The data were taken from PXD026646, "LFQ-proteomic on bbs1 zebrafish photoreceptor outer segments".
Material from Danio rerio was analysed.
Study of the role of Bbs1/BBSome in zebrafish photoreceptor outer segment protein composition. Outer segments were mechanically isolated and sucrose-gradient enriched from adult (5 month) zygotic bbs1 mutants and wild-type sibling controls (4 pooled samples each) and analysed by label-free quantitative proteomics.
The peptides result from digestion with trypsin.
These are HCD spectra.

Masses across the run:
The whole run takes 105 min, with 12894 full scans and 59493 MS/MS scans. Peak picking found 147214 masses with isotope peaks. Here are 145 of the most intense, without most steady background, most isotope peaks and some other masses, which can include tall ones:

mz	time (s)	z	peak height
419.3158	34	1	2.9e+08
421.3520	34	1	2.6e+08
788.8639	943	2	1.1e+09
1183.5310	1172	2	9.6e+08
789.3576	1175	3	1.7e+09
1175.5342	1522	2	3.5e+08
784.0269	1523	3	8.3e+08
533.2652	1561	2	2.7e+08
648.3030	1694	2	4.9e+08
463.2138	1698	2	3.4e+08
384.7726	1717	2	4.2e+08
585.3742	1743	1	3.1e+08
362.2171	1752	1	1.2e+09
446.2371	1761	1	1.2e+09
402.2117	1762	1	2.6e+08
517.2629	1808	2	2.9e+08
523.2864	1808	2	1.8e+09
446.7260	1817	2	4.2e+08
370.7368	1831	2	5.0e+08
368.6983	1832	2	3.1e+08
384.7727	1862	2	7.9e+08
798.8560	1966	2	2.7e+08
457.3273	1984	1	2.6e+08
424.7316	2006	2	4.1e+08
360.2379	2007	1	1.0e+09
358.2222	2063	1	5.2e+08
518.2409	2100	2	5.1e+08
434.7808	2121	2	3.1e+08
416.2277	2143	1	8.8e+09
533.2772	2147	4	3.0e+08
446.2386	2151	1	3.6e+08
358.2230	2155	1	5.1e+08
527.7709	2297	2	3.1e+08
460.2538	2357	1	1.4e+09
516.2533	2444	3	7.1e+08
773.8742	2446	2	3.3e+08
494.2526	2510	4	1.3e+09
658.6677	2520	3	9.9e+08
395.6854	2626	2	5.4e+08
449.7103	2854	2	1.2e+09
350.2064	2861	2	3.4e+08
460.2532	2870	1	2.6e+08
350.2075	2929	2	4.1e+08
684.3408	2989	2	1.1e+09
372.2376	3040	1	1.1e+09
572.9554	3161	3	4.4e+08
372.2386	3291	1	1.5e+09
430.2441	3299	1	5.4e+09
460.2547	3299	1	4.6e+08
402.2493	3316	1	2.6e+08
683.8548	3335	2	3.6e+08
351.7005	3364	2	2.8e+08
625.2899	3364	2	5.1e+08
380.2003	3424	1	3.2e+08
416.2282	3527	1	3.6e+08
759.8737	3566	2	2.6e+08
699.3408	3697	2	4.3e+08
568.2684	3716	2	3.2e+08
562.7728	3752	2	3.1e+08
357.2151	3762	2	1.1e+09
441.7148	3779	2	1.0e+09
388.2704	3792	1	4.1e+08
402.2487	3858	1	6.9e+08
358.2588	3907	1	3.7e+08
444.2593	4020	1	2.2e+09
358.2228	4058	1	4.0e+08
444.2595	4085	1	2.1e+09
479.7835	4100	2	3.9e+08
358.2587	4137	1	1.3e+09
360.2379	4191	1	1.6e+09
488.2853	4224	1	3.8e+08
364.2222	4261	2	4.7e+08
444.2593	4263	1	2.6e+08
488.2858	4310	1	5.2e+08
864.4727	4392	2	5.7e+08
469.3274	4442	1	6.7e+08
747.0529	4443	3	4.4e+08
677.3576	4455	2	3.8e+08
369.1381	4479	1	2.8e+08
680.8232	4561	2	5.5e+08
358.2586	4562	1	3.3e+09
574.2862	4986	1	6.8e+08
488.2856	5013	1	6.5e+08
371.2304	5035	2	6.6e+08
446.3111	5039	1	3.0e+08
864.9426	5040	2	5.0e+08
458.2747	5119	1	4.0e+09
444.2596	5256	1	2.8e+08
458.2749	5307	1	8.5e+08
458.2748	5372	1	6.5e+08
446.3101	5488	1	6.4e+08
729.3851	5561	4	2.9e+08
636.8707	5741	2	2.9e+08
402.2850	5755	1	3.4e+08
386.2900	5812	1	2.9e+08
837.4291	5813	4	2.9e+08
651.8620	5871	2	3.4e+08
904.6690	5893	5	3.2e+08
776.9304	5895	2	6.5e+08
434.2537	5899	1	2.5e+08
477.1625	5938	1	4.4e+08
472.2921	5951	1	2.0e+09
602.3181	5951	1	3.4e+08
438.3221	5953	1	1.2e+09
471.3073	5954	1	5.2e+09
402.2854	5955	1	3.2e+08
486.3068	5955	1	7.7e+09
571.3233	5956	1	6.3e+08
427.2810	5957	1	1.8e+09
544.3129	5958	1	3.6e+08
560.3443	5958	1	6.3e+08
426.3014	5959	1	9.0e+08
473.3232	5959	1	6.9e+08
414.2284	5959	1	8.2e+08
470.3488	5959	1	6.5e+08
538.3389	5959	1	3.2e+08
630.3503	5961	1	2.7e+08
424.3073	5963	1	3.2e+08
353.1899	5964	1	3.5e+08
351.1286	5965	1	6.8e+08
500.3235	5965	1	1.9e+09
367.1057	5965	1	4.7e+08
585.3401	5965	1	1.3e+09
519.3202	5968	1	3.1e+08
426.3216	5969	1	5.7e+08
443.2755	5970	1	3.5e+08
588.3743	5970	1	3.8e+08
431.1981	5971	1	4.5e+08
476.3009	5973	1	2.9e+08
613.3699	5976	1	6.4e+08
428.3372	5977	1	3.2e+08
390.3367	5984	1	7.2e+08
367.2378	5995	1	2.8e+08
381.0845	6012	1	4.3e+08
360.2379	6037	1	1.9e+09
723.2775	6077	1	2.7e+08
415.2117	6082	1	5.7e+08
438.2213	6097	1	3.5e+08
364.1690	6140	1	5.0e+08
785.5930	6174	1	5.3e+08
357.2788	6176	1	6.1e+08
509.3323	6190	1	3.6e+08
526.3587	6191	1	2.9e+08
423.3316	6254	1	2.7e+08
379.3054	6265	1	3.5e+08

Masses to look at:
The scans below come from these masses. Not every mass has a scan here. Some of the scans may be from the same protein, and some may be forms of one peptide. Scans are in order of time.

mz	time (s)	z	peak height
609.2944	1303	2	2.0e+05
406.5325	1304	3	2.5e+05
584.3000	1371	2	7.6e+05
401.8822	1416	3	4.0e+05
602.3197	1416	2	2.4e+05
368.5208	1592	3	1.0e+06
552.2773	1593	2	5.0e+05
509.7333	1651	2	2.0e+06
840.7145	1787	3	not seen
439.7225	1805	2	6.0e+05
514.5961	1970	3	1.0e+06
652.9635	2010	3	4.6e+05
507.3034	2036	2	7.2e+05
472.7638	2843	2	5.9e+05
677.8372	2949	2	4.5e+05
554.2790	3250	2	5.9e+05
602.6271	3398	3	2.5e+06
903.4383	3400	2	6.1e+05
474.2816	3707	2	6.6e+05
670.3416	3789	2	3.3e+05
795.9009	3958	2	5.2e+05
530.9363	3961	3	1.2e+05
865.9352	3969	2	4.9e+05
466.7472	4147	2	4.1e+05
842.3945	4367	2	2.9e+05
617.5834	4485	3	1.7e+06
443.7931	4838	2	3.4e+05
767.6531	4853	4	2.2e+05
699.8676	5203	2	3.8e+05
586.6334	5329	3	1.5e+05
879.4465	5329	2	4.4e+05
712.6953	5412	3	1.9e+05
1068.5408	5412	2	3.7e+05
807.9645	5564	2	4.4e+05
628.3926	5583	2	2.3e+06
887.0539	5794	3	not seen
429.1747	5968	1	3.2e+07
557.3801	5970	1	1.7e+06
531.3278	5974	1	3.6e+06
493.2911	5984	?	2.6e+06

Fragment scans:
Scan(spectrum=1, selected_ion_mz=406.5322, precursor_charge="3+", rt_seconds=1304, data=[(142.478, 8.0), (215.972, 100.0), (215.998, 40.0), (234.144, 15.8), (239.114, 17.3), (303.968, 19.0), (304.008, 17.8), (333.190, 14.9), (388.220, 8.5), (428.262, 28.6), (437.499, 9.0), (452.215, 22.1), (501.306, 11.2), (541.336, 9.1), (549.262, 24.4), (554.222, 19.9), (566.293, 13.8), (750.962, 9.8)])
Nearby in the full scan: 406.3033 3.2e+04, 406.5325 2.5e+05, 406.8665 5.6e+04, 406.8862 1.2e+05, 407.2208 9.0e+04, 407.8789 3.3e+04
Interpreted peaks:
y2 234.144
y4 452.215
b2 239.114
b5 554.222
y4-CH4SO 388.220
y5-CH4SO 501.306
Possible sequences:
1. THEDAVLAM[Oxidation]SK [probable]

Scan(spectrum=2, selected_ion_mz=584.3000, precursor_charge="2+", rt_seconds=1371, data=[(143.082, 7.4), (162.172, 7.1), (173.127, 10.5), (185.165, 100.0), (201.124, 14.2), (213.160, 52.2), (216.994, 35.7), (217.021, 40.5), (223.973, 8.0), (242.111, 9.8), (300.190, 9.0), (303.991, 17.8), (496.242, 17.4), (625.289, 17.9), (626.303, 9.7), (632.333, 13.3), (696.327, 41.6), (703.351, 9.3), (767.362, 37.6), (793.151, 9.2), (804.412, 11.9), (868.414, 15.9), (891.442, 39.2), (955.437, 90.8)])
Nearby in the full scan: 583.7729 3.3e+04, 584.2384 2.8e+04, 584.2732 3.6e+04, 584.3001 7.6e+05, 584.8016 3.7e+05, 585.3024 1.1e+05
Interpreted peaks:
y4 496.242
y5 625.289
y6 696.327
y7 767.362
y8 868.414
y9 955.437
b2 213.160
b3 300.190
y8-CH4SO 804.412
y9-CH4SO 891.442
a2 185.165
AA internal 143.082
LS-CO internal 173.127
LS internal 201.124
Possible sequences:
1. VLSTAAETM[Oxidation]TK [secure]

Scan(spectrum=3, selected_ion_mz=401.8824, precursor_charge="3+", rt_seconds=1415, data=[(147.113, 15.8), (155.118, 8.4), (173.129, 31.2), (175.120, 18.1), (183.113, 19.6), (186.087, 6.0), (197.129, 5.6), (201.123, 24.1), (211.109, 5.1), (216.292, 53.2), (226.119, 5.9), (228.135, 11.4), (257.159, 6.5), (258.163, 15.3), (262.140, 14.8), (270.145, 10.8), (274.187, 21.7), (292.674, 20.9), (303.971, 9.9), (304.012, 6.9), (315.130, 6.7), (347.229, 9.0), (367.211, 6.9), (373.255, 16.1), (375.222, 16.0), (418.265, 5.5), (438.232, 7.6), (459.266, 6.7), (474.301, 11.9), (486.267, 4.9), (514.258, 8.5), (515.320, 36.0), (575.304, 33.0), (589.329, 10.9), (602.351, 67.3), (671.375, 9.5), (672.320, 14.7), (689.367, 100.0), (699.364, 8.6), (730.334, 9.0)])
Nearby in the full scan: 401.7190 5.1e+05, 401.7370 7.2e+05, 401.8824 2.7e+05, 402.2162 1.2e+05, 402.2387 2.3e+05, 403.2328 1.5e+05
Interpreted peaks:
y1 175.120
y2 274.187
y3 373.255
y4 474.301
y5 589.329
b4 514.258
b6 730.334
y2-NH3 257.159
b3-H2O 367.211
a4 486.267
Possible sequences:
1. ERVETDTVVR [secure]

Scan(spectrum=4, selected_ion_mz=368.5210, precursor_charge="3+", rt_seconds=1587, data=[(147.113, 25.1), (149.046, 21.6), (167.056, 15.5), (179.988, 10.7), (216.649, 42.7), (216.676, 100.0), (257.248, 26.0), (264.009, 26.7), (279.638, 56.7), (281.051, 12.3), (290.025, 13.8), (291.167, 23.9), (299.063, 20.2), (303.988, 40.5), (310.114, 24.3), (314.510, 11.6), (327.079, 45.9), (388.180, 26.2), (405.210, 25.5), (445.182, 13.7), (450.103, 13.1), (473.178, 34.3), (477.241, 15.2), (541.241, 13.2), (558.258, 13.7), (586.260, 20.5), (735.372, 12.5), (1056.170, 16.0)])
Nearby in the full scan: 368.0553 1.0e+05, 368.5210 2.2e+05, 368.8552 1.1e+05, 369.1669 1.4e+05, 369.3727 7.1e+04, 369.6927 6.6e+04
Interpreted peaks:
y1 147.113
y3 291.167
y4 405.210
b3 310.114
b4 473.178
b5 586.260
y4-NH3 388.180
a4 445.182
Possible sequences:
1. GDHYILNGSK [secure]

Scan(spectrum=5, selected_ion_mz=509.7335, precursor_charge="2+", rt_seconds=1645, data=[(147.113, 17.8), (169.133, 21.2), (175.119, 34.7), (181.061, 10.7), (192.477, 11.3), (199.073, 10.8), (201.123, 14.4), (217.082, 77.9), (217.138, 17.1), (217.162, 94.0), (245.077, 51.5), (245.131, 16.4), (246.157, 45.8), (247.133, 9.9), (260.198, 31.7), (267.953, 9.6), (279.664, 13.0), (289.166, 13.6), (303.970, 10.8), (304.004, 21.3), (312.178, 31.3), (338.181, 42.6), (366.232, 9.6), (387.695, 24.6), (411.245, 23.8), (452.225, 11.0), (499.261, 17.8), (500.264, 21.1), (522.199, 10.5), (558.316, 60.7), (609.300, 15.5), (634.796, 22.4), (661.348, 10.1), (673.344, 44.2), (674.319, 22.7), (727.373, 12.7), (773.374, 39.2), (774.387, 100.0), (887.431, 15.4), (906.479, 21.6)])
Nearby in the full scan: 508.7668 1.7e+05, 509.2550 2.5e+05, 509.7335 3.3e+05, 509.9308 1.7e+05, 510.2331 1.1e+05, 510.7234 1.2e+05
Interpreted peaks:
y1 175.119
y2 312.178
y3 411.245
y4 558.316
y4++ 279.664
y5 673.344
y6 774.387
y6++ 387.695
y7++ 452.225
b2 245.077
a2 217.082
Possible sequences:
1. DETDFVHR [secure]

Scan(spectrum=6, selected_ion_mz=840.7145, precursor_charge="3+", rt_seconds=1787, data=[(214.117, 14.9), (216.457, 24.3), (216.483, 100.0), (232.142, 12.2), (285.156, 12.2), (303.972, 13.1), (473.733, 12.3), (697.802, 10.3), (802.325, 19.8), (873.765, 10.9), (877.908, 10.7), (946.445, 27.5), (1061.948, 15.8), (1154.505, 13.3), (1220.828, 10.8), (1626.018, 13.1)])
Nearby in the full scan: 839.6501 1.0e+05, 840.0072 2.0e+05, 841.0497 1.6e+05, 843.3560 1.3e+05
Interpreted peaks:
y9 946.445
y9++ 473.733
y20++ 1061.948
b2 214.117
b3 285.156
Possible sequences:
1. VNALDTDGEGDKETEPSTGEQATR [uncertain]

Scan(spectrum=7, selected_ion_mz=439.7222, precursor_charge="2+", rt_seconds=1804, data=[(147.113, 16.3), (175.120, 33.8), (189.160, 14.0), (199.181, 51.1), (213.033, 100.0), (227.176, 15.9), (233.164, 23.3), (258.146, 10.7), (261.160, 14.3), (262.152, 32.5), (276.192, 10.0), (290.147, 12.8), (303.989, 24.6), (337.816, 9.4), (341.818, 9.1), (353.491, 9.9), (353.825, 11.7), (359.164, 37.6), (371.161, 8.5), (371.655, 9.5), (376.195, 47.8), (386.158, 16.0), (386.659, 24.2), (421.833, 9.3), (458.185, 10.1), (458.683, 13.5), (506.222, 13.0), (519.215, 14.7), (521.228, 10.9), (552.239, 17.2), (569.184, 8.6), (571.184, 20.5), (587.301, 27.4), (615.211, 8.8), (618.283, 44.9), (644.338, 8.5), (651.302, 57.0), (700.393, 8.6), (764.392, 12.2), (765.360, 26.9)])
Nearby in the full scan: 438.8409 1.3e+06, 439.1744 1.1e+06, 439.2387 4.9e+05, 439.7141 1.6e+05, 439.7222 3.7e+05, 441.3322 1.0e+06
Interpreted peaks:
y1 175.120
y2 290.147
y4 519.215
y5 618.283
y6 765.360
b2 261.160
a2 233.164
Possible sequences:
1. IFVNDDR [favoured]

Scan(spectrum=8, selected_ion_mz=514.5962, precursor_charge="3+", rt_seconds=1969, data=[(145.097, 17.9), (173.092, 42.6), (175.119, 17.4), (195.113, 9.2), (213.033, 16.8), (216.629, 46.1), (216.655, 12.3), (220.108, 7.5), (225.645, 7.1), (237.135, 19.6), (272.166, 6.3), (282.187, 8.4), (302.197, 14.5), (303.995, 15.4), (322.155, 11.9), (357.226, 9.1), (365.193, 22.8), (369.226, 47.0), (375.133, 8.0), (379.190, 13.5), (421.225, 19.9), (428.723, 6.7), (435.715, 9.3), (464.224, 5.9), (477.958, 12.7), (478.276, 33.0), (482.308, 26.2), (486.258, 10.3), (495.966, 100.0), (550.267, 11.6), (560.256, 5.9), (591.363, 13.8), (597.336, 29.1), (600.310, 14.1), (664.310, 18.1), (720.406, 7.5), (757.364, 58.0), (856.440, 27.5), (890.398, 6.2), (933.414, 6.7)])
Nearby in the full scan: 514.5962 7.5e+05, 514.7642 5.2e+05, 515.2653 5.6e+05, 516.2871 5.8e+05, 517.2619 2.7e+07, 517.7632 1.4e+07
Interpreted peaks:
y1 175.119
y2 322.155
y3 421.225
y4 550.267
y5 664.310
b2 237.135
b3 365.193
b4 478.276
b5 591.363
b6 720.406
y3-CH4SO 357.226
y5-CH4SO 600.310
y8-H2O 933.414
Possible sequences:
1. VHQILEGTNEVM[Oxidation]R [secure]
Another precursor seems to contribute: TAVC[Carbamidomethyl]DIPPR (2+), giving b2 173.092, y3 369.226, y4 482.308, y5 597.336, y6 757.364, y7 856.440

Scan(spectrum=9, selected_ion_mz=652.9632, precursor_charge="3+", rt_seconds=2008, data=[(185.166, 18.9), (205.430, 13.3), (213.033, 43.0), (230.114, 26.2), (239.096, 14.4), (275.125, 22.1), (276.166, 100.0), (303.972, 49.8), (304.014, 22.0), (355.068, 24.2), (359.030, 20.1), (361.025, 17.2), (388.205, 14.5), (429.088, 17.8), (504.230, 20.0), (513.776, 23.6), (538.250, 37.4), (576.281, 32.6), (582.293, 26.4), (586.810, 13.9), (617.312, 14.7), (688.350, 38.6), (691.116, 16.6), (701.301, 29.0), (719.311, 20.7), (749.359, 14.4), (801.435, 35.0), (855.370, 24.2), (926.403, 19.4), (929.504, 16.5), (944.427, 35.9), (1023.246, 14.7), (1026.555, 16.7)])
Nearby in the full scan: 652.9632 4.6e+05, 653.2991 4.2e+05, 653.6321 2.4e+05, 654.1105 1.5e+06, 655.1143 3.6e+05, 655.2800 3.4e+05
Interpreted peaks: no ion series assigned
Possible sequences: no peptide assigned

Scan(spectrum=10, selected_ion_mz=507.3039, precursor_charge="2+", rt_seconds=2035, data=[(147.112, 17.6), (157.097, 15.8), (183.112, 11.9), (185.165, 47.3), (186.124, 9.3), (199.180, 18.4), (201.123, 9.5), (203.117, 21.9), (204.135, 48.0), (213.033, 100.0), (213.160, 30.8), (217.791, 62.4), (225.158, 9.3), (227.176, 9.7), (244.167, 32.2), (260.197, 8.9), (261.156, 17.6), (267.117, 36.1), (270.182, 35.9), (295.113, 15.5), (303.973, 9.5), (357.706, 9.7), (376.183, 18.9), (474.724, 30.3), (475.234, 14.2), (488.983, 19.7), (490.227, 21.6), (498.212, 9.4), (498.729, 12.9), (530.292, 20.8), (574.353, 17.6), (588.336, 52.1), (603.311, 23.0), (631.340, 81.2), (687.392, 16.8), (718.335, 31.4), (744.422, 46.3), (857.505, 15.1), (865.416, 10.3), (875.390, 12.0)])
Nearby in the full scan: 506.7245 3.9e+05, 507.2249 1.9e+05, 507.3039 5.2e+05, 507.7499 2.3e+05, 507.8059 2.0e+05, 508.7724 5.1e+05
Interpreted peaks:
y1 147.112
y2 244.167
y5 530.292
y6 631.340
y7 744.422
y8 857.505
b2 157.097
b3 270.182
Possible sequences:
1. GVIITSAQPK [secure]
Another precursor seems to contribute: M[Oxidation]FDLNGDGK (2+), giving y2 204.135, b2 295.113, y4 376.183, y5 490.227, y6 603.311, y7 718.335

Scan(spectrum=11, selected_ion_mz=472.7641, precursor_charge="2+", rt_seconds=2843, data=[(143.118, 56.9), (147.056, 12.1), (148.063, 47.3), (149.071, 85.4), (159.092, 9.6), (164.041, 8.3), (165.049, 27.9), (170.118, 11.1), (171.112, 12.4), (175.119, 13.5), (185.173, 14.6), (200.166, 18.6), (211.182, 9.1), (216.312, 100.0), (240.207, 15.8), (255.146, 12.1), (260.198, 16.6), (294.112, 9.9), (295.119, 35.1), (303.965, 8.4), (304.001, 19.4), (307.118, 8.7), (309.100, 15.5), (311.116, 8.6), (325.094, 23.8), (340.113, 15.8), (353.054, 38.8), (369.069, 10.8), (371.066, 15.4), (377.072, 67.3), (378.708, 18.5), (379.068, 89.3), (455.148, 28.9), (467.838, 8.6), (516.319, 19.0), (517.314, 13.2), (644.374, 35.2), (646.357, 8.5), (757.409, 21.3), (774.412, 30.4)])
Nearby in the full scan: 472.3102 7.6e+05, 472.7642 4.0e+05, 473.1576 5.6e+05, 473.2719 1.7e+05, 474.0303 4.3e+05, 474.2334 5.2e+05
Interpreted peaks:
y2 260.198
y4 517.314
y5 646.357
y6 774.412
b2 171.112
y6-H2O++ 378.708
a2 143.118
imm. W 159.092
Possible sequences:
1. AVQEAWLK [favoured]

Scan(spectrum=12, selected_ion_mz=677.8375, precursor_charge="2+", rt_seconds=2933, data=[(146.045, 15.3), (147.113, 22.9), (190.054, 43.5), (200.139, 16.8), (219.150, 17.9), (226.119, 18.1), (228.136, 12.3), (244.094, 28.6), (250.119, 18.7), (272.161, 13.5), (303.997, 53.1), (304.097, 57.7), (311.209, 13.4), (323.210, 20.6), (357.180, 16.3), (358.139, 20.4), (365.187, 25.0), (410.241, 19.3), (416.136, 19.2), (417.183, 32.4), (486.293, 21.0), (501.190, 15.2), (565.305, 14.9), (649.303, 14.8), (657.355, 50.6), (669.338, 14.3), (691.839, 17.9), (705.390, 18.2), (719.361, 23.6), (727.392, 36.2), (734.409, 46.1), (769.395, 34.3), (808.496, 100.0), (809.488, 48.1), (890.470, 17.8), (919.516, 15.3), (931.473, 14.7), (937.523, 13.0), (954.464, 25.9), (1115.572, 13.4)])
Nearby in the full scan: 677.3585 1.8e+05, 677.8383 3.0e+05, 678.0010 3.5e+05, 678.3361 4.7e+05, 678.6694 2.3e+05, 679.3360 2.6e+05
Interpreted peaks:
y1 147.113
y3 365.187
y5 565.305
y7 769.395
y9 954.464
b3 272.161
y7-CH4SO 705.390
y9-CH4SO 890.470
Possible sequences:
1. LGTEGQGFSIAM[Oxidation]K [probable]

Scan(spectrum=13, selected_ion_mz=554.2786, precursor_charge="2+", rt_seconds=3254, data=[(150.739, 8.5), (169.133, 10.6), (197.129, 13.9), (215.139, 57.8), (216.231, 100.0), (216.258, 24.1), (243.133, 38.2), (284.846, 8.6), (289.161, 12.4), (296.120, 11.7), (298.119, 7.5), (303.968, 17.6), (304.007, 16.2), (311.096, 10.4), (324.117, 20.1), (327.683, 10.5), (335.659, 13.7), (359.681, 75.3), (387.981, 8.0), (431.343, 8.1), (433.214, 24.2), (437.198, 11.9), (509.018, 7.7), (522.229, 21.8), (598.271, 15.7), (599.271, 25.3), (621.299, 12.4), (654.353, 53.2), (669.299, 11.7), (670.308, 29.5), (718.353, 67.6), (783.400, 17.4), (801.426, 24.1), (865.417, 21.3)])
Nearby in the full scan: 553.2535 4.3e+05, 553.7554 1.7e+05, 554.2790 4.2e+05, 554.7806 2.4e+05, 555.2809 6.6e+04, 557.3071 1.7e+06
Interpreted peaks:
y4 522.229
y5 621.299
y6 718.353
y6++ 359.681
y7 865.417
y7++ 433.214
b2 243.133
y6-CH4SO 654.353
y6-CH4SO++ 327.683
y7-CH4SO 801.426
a2 215.139
Possible sequences:
1. EIFPVEAM[Oxidation]R [secure]

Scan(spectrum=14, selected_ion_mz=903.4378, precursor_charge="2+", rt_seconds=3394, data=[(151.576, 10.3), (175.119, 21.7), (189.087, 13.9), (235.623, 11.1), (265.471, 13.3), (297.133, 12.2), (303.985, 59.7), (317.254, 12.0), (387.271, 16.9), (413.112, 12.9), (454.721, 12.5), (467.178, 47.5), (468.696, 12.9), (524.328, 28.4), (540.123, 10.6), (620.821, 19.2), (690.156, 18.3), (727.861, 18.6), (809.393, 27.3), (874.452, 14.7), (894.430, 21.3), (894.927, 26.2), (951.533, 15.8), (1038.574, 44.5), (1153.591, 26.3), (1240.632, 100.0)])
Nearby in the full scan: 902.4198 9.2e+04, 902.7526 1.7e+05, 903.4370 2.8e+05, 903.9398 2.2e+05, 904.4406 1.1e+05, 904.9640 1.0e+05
Interpreted peaks:
y1 175.119
y3 387.271
y4 524.328
y8 951.533
y9 1038.574
y10 1153.591
y11 1240.632
y11++ 620.821
y13++ 727.861
y14++ 809.393
b2 189.087
b4 467.178
parent-H2O++ 894.430
parent-NH3++ 894.927
Possible sequences:
1. TSYDVSDSGQLEHIVR [secure]

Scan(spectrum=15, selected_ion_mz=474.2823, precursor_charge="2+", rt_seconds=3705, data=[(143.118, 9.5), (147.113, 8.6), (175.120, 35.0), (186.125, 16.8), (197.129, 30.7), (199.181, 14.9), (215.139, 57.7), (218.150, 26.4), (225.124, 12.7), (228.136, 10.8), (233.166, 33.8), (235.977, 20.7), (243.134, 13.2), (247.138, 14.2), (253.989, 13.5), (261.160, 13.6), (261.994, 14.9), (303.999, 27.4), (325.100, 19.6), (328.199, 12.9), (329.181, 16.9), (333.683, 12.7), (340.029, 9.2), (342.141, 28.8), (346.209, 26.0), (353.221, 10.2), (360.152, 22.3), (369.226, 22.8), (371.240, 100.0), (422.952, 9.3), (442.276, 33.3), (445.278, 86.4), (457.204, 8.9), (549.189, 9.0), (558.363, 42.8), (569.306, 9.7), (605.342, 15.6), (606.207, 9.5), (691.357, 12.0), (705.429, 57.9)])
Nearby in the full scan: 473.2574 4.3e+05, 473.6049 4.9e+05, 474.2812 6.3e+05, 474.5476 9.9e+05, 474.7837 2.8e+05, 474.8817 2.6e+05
Interpreted peaks:
y1 147.113
y2 218.150
y3 346.209
y4 445.278
y5 558.363
y6 705.429
y6++ 353.221
b2 243.134
y3-H2O 328.199
y3-NH3 329.181
b2-H2O 225.124
a2 215.139
Possible sequences:
1. ELFIVQAK [secure]

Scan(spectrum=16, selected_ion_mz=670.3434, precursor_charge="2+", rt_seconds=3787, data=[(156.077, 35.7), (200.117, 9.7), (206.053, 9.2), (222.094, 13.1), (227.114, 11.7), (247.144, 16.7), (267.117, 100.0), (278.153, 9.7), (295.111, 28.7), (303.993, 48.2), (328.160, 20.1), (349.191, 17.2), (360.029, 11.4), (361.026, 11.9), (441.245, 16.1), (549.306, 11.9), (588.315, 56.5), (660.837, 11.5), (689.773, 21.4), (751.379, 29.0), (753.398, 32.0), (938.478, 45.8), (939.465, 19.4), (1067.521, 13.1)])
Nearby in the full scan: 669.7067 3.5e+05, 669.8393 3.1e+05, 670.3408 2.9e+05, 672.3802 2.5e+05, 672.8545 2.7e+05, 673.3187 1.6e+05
Interpreted peaks:
y2 278.153
y3 349.191
y5 549.306
y7 753.398
y9 938.478
y10 1067.521
parent-H2O++ 660.837
Possible sequences:
1. LGTEGQGFSIAMK picked at isotope +1 [secure]

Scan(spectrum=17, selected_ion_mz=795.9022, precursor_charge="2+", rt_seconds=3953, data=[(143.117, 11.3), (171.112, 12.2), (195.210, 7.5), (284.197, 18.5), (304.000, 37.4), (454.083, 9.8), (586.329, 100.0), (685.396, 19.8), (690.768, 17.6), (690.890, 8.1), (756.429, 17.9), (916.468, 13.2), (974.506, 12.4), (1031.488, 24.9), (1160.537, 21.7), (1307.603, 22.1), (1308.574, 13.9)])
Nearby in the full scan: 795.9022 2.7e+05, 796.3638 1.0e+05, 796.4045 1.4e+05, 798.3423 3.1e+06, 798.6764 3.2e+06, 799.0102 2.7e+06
Interpreted peaks:
y5 586.329
y6 685.396
y7 756.429
y8 916.468
y9 1031.488
y10 1160.537
y11 1307.603
b2 171.112
b3 284.197
a2 143.117
Possible sequences:
1. AVIFEDC[Carbamidomethyl]AVPVTNR [secure]

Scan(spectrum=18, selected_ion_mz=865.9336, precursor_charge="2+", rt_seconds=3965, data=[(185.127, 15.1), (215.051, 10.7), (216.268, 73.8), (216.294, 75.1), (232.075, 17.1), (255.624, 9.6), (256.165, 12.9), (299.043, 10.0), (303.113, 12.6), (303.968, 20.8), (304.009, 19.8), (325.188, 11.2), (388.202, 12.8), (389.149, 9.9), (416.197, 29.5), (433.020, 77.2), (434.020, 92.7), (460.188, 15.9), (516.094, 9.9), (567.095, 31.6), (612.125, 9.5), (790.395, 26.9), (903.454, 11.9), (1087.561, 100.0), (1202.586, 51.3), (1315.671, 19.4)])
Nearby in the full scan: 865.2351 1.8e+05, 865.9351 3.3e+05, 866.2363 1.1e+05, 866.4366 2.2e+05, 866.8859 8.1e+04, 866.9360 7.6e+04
Interpreted peaks:
y7 790.395
y10 1087.561
y11 1202.586
y12 1315.671
b2 185.127
b3 256.165
b4 416.197
a4 388.202
AAC[Carbamidomethyl] internal 303.113
C[Carbamidomethyl]ID internal 389.149
AC[Carbamidomethyl]ID internal 460.188
Possible sequences:
1. IAAC[Carbamidomethyl]IDPSIGLTDEQK [probable]

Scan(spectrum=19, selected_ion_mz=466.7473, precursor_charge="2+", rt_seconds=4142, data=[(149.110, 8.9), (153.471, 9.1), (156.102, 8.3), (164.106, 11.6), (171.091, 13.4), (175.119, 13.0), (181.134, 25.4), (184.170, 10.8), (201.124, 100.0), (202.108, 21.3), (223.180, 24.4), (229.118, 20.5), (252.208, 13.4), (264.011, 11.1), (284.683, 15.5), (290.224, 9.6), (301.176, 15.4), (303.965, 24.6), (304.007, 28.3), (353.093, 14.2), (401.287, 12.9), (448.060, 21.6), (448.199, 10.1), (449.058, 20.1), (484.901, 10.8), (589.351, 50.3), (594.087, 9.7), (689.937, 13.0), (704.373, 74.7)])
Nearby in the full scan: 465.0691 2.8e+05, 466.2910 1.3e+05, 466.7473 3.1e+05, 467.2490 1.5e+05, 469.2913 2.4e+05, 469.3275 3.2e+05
Interpreted peaks:
y1 175.119
y3 401.287
y5 589.351
y6 704.373
b2 229.118
a2 201.124
Possible sequences:
1. DLDGMILR [probable]

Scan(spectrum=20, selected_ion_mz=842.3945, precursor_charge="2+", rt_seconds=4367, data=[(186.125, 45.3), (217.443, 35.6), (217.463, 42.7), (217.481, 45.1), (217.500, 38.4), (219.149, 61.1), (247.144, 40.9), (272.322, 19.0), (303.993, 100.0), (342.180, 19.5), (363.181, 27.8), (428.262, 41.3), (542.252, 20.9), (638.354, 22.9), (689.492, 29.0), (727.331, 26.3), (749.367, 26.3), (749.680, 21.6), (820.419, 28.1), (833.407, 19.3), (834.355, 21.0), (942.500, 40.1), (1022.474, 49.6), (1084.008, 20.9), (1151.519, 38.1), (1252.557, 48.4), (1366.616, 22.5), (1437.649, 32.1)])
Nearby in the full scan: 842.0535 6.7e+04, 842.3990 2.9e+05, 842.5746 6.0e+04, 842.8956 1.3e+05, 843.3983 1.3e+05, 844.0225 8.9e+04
Interpreted peaks:
y3 363.181
y7 820.419
y9 1022.474
y10 1151.519
y11 1252.557
y12 1366.616
y13 1437.649
b2 247.144
a2 219.149
Possible sequences:
1. VFANTEDSAC[Carbamidomethyl]LLGMR [secure]

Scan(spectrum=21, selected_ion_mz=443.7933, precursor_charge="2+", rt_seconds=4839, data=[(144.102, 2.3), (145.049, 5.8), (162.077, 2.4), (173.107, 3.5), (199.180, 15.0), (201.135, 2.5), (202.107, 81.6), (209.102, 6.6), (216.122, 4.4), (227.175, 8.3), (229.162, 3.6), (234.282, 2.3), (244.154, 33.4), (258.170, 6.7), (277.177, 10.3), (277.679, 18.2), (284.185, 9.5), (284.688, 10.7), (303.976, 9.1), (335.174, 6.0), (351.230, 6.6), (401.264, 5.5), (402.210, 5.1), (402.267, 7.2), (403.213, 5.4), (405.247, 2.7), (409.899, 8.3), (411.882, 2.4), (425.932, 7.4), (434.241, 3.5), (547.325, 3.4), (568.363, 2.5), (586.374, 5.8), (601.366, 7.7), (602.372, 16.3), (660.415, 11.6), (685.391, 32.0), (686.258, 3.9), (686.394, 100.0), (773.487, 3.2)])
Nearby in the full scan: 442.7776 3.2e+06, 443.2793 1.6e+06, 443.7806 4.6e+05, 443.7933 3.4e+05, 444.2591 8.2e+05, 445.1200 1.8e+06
Interpreted peaks:
y3 335.174
y4 434.241
y5 547.325
y6 660.415
y7 773.487
b2 227.175
a2 199.180
Possible sequences:
1. ILILVMGK [uncertain]
2. LLLIVMGK [uncertain]
Leucine and isoleucine cannot be told apart here.

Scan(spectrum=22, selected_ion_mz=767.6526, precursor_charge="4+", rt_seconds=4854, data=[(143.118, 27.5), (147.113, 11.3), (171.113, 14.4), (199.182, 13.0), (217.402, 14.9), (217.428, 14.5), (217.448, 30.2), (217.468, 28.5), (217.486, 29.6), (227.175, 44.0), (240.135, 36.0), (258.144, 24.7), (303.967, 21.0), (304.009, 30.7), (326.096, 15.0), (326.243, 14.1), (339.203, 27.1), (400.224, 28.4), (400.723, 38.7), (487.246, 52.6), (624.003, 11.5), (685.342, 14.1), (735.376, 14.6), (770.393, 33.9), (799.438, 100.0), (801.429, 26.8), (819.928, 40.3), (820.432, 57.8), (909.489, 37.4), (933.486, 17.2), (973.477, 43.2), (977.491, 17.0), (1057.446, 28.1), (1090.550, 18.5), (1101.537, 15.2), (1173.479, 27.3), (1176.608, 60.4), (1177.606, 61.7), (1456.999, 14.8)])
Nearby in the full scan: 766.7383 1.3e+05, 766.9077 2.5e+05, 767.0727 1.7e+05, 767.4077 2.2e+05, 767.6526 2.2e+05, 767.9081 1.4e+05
Interpreted peaks:
y10 973.477
y10++ 487.246
y12 1101.537
y17++ 799.438
b12++ 685.342
b14++ 770.393
b15++ 819.928
b17++ 933.486
y10-CH4SO 909.489
b3-H2O 339.203
b10-H2O 1090.550
APA internal 240.135
b15++ M+1 820.432
Possible sequences:
1. KIDTELPHSSFNVAVLNVGAPAAGM[Oxidation]NAAVR picked at isotope +2 [uncertain]

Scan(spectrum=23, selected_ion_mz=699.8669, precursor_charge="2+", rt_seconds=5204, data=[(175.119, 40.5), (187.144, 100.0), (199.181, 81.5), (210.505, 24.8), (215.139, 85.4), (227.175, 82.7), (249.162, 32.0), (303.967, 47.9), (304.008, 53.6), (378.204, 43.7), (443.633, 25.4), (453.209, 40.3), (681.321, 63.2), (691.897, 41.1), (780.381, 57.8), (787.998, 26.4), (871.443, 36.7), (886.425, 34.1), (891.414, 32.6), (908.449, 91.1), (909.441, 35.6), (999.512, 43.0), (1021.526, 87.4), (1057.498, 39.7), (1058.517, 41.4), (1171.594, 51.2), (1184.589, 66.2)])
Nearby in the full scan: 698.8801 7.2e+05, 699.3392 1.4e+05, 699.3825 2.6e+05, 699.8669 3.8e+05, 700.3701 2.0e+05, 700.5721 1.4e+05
Interpreted peaks:
y1 175.119
y3 453.209
y5 681.321
y6 780.381
y7 908.449
y8 1021.526
y9 1184.589
b2 215.139
b3 378.204
y7-NH3 891.414
a2 187.144
Possible sequences:
1. TLYLQVLDYDR [secure]

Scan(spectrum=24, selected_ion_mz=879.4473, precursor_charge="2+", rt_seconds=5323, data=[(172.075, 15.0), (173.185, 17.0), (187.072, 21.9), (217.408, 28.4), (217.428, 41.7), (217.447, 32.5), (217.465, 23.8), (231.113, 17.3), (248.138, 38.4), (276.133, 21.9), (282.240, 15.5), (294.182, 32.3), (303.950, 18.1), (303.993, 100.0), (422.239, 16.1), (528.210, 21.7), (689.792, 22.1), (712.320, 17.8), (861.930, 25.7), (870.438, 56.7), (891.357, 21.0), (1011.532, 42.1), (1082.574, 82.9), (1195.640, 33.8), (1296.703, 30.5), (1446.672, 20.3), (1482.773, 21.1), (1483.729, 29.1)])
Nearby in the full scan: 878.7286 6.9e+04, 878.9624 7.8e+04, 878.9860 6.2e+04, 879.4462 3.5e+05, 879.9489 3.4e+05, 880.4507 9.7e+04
Interpreted peaks:
y2 294.182
y3 422.239
y8 1011.532
y9 1082.574
y10 1195.640
y11 1296.703
y13 1482.773
b2 276.133
a2 248.138
parent-H2O++ 870.438
GE internal 187.072
Possible sequences:
1. QFGETLANSQFLQFK [secure]

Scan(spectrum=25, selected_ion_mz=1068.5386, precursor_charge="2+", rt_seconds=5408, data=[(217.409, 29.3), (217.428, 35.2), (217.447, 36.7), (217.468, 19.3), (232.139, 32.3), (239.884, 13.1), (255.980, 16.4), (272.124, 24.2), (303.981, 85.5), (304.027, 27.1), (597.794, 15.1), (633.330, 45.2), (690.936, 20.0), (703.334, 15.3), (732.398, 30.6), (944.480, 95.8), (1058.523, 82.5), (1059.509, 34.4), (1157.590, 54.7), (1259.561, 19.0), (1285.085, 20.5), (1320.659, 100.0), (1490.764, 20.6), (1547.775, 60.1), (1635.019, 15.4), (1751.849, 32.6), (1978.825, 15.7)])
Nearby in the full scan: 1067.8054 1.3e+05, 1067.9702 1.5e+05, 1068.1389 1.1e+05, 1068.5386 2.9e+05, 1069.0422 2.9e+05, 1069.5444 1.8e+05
Interpreted peaks:
y7 633.330
y8 732.398
y10 944.480
y11 1058.523
y12 1157.590
y13 1320.659
y15 1490.764
y16 1547.775
y18 1751.849
b3 272.124
b8 703.334
Possible sequences:
1. AAELGFGGIYVNPDVGGSGLSR [secure]

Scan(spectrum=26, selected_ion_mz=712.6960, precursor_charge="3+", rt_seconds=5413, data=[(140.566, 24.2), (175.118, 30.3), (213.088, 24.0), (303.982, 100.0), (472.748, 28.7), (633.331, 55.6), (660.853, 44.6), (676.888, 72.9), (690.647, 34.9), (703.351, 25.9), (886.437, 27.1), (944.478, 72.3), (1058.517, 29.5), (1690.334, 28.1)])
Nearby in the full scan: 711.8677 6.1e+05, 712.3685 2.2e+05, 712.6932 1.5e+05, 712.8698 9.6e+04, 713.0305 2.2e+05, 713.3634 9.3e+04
Same neutral mass as scan 25, in a different charge state and at about the same time. The peaks in common include that scan's b8, y7, y10 and y11.
Interpreted peaks:
y1 175.118
y7 633.331
y10 944.478
y10++ 472.748
y11 1058.517
b8 703.351
PD internal 213.088
Possible sequences:
1. AAELGFGGIYVNPDVGGSGLSR [uncertain]

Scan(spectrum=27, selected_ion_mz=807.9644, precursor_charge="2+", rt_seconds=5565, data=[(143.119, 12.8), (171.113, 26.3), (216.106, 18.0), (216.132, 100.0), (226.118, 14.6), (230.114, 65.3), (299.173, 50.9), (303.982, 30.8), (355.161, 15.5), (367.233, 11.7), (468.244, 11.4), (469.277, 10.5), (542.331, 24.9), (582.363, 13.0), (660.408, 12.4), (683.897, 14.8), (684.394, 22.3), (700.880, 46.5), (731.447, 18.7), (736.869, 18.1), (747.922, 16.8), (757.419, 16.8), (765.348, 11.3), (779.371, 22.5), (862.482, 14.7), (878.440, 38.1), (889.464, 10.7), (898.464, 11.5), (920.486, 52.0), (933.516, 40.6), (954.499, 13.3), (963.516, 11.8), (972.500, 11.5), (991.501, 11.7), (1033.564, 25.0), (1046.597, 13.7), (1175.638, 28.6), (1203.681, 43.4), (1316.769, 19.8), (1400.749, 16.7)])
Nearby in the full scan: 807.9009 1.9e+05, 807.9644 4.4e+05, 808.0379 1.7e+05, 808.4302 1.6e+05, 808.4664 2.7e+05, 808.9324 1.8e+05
Interpreted peaks:
y5 542.331
y7 757.419
y8 920.486
y9 1033.564
y11 1203.681
y12 1316.769
b2 171.113
b3 299.173
b5 469.277
b6 582.363
a2 143.119
Possible sequences:
1. GLQLGLLYNTPNALK [secure]

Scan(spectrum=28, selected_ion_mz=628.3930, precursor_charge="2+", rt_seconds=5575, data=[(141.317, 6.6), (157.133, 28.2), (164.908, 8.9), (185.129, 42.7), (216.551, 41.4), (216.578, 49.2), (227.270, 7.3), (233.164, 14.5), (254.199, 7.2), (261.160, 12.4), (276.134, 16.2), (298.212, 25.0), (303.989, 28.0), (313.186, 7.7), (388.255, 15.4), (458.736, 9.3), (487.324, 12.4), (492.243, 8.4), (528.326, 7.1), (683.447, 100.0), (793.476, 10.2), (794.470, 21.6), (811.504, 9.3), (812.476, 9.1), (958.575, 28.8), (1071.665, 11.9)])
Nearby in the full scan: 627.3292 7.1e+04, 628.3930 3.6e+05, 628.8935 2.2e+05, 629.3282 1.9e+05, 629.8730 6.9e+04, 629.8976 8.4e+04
Interpreted peaks:
y3 388.255
y4 487.324
y6 683.447
y7 811.504
y8 958.575
y9 1071.665
b2 185.129
b3 298.212
y7-NH3 794.470
a2 157.133
LF-CO internal 233.164
LF internal 261.160
FQ internal 276.134
Possible sequences:
1. ALLFQPVVQLK [secure]

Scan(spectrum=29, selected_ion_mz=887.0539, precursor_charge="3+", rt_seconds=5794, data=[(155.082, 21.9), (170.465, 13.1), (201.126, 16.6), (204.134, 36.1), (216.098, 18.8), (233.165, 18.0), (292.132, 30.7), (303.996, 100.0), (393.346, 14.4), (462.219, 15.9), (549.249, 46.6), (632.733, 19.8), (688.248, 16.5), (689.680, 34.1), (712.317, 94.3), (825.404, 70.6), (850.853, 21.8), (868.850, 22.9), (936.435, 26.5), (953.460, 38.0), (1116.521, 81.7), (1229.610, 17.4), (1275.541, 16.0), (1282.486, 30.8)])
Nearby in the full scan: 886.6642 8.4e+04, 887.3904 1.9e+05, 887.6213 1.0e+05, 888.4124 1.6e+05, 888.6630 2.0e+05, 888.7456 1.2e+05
Interpreted peaks:
y2 204.134
y4 462.219
y5 549.249
y6 712.317
y7 825.404
y8 953.460
y9 1116.521
y10 1229.610
b6 688.248
b11 1282.486
y8-NH3 936.435
a2 216.098
YQ internal 292.132
Possible sequences:
1. NENSNENYTTDFIYQLYSEEGK picked at isotope +1 [probable]

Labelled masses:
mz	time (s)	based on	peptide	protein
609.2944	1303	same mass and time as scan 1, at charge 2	THEDAVLAM[Oxidation]SK	grsf1
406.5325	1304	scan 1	THEDAVLAM[Oxidation]SK	grsf1
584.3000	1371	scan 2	VLSTAAETM[Oxidation]TK	eci1
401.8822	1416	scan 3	ERVETDTVVR	grsf1
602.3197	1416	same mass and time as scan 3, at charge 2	ERVETDTVVR	grsf1
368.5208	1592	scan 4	GDHYILNGSK	acad8
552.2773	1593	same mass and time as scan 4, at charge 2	GDHYILNGSK	acad8
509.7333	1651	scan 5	DETDFVHR	pfkpb
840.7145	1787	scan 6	VNALDTDGEGDKETEPSTGEQATR (uncertain)	ilf3, if the peptide is right
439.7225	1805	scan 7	IFVNDDR (uncertain)	ilf3, if the peptide is right
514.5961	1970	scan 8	VHQILEGTNEVM[Oxidation]R	acad8
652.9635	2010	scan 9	unknown	-
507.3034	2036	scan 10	GVIITSAQPK	eci1
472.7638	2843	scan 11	AVQEAWLK (uncertain)	eci1, if the peptide is right
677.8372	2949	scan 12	LGTEGQGFSIAM[Oxidation]K	acad8
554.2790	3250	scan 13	EIFPVEAM[Oxidation]R	acad8
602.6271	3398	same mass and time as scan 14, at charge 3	TSYDVSDSGQLEHIVR	pfkpb
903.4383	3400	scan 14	TSYDVSDSGQLEHIVR	pfkpb
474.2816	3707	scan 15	ELFIVQAK	grsf1
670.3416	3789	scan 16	LGTEGQGFSIAMK picked at isotope +1	acad8
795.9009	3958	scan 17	AVIFEDC[Carbamidomethyl]AVPVTNR	acad8
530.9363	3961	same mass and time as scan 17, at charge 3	AVIFEDC[Carbamidomethyl]AVPVTNR	acad8
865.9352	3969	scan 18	IAAC[Carbamidomethyl]IDPSIGLTDEQK	acad8
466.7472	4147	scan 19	DLDGMILR	fdx1
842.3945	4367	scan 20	VFANTEDSAC[Carbamidomethyl]LLGMR	pfkpb
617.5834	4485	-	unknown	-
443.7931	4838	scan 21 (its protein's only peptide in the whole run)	ILILVMGK (I or L uncertain)	faf1 (rests on one peptide)
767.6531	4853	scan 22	KIDTELPHSSFNVAVLNVGAPAAGM[Oxidation]NAAVR picked at isotope +2 (uncertain)	pfkpb, if the peptide is right
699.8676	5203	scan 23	TLYLQVLDYDR	syt7b
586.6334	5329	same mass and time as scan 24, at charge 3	QFGETLANSQFLQFK	acad8
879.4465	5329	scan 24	QFGETLANSQFLQFK	acad8
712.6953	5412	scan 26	AAELGFGGIYVNPDVGGSGLSR (uncertain)	acad8, if the peptide is right
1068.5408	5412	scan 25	AAELGFGGIYVNPDVGGSGLSR	acad8
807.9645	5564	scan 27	GLQLGLLYNTPNALK	eci1
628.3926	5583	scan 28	ALLFQPVVQLK	pfkpb
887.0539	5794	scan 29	NENSNENYTTDFIYQLYSEEGK picked at isotope +1	pfkpb
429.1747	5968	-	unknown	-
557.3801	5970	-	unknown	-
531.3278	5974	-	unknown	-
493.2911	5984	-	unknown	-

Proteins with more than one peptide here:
- Scans 1, 3 and 15: 3 peptides of G-rich RNA sequence-binding factor 1 (grsf1, F8W4V6). These scans cover residues 113-120, 206-215 and 370-380 of its 403 residues.
- Scans 2, 10 and 27: 3 peptides of Enoyl-CoA delta isomerase 1, mitochondrial (eci1, A0A8M1P1C1). These scans cover residues 92-101, 204-218 and 231-241 of its 301 residues. Scan 11 may belong here too.
- Scans 4, 8, 12, 13, 16, 17, 18, 24 and 25: 8 peptides of Isobutyryl-CoA dehydrogenase, mitochondrial (acad8, Q7ZYY0). These scans cover residues 33-48, 73-81, 83-104, 182-191, 247-273, 306-320 and 395-407 of its 418 residues. Scan 26 may belong here too.
- Scans 5, 14, 20, 28 and 29: 5 peptides of ATP-dependent 6-phosphofructokinase, platelet type isoform X6 (pfkpb, A0AB32THY2). These scans cover residues 629-650, 701-715, 718-736 and 758-773 of its 782 residues. Scan 22 may belong here too.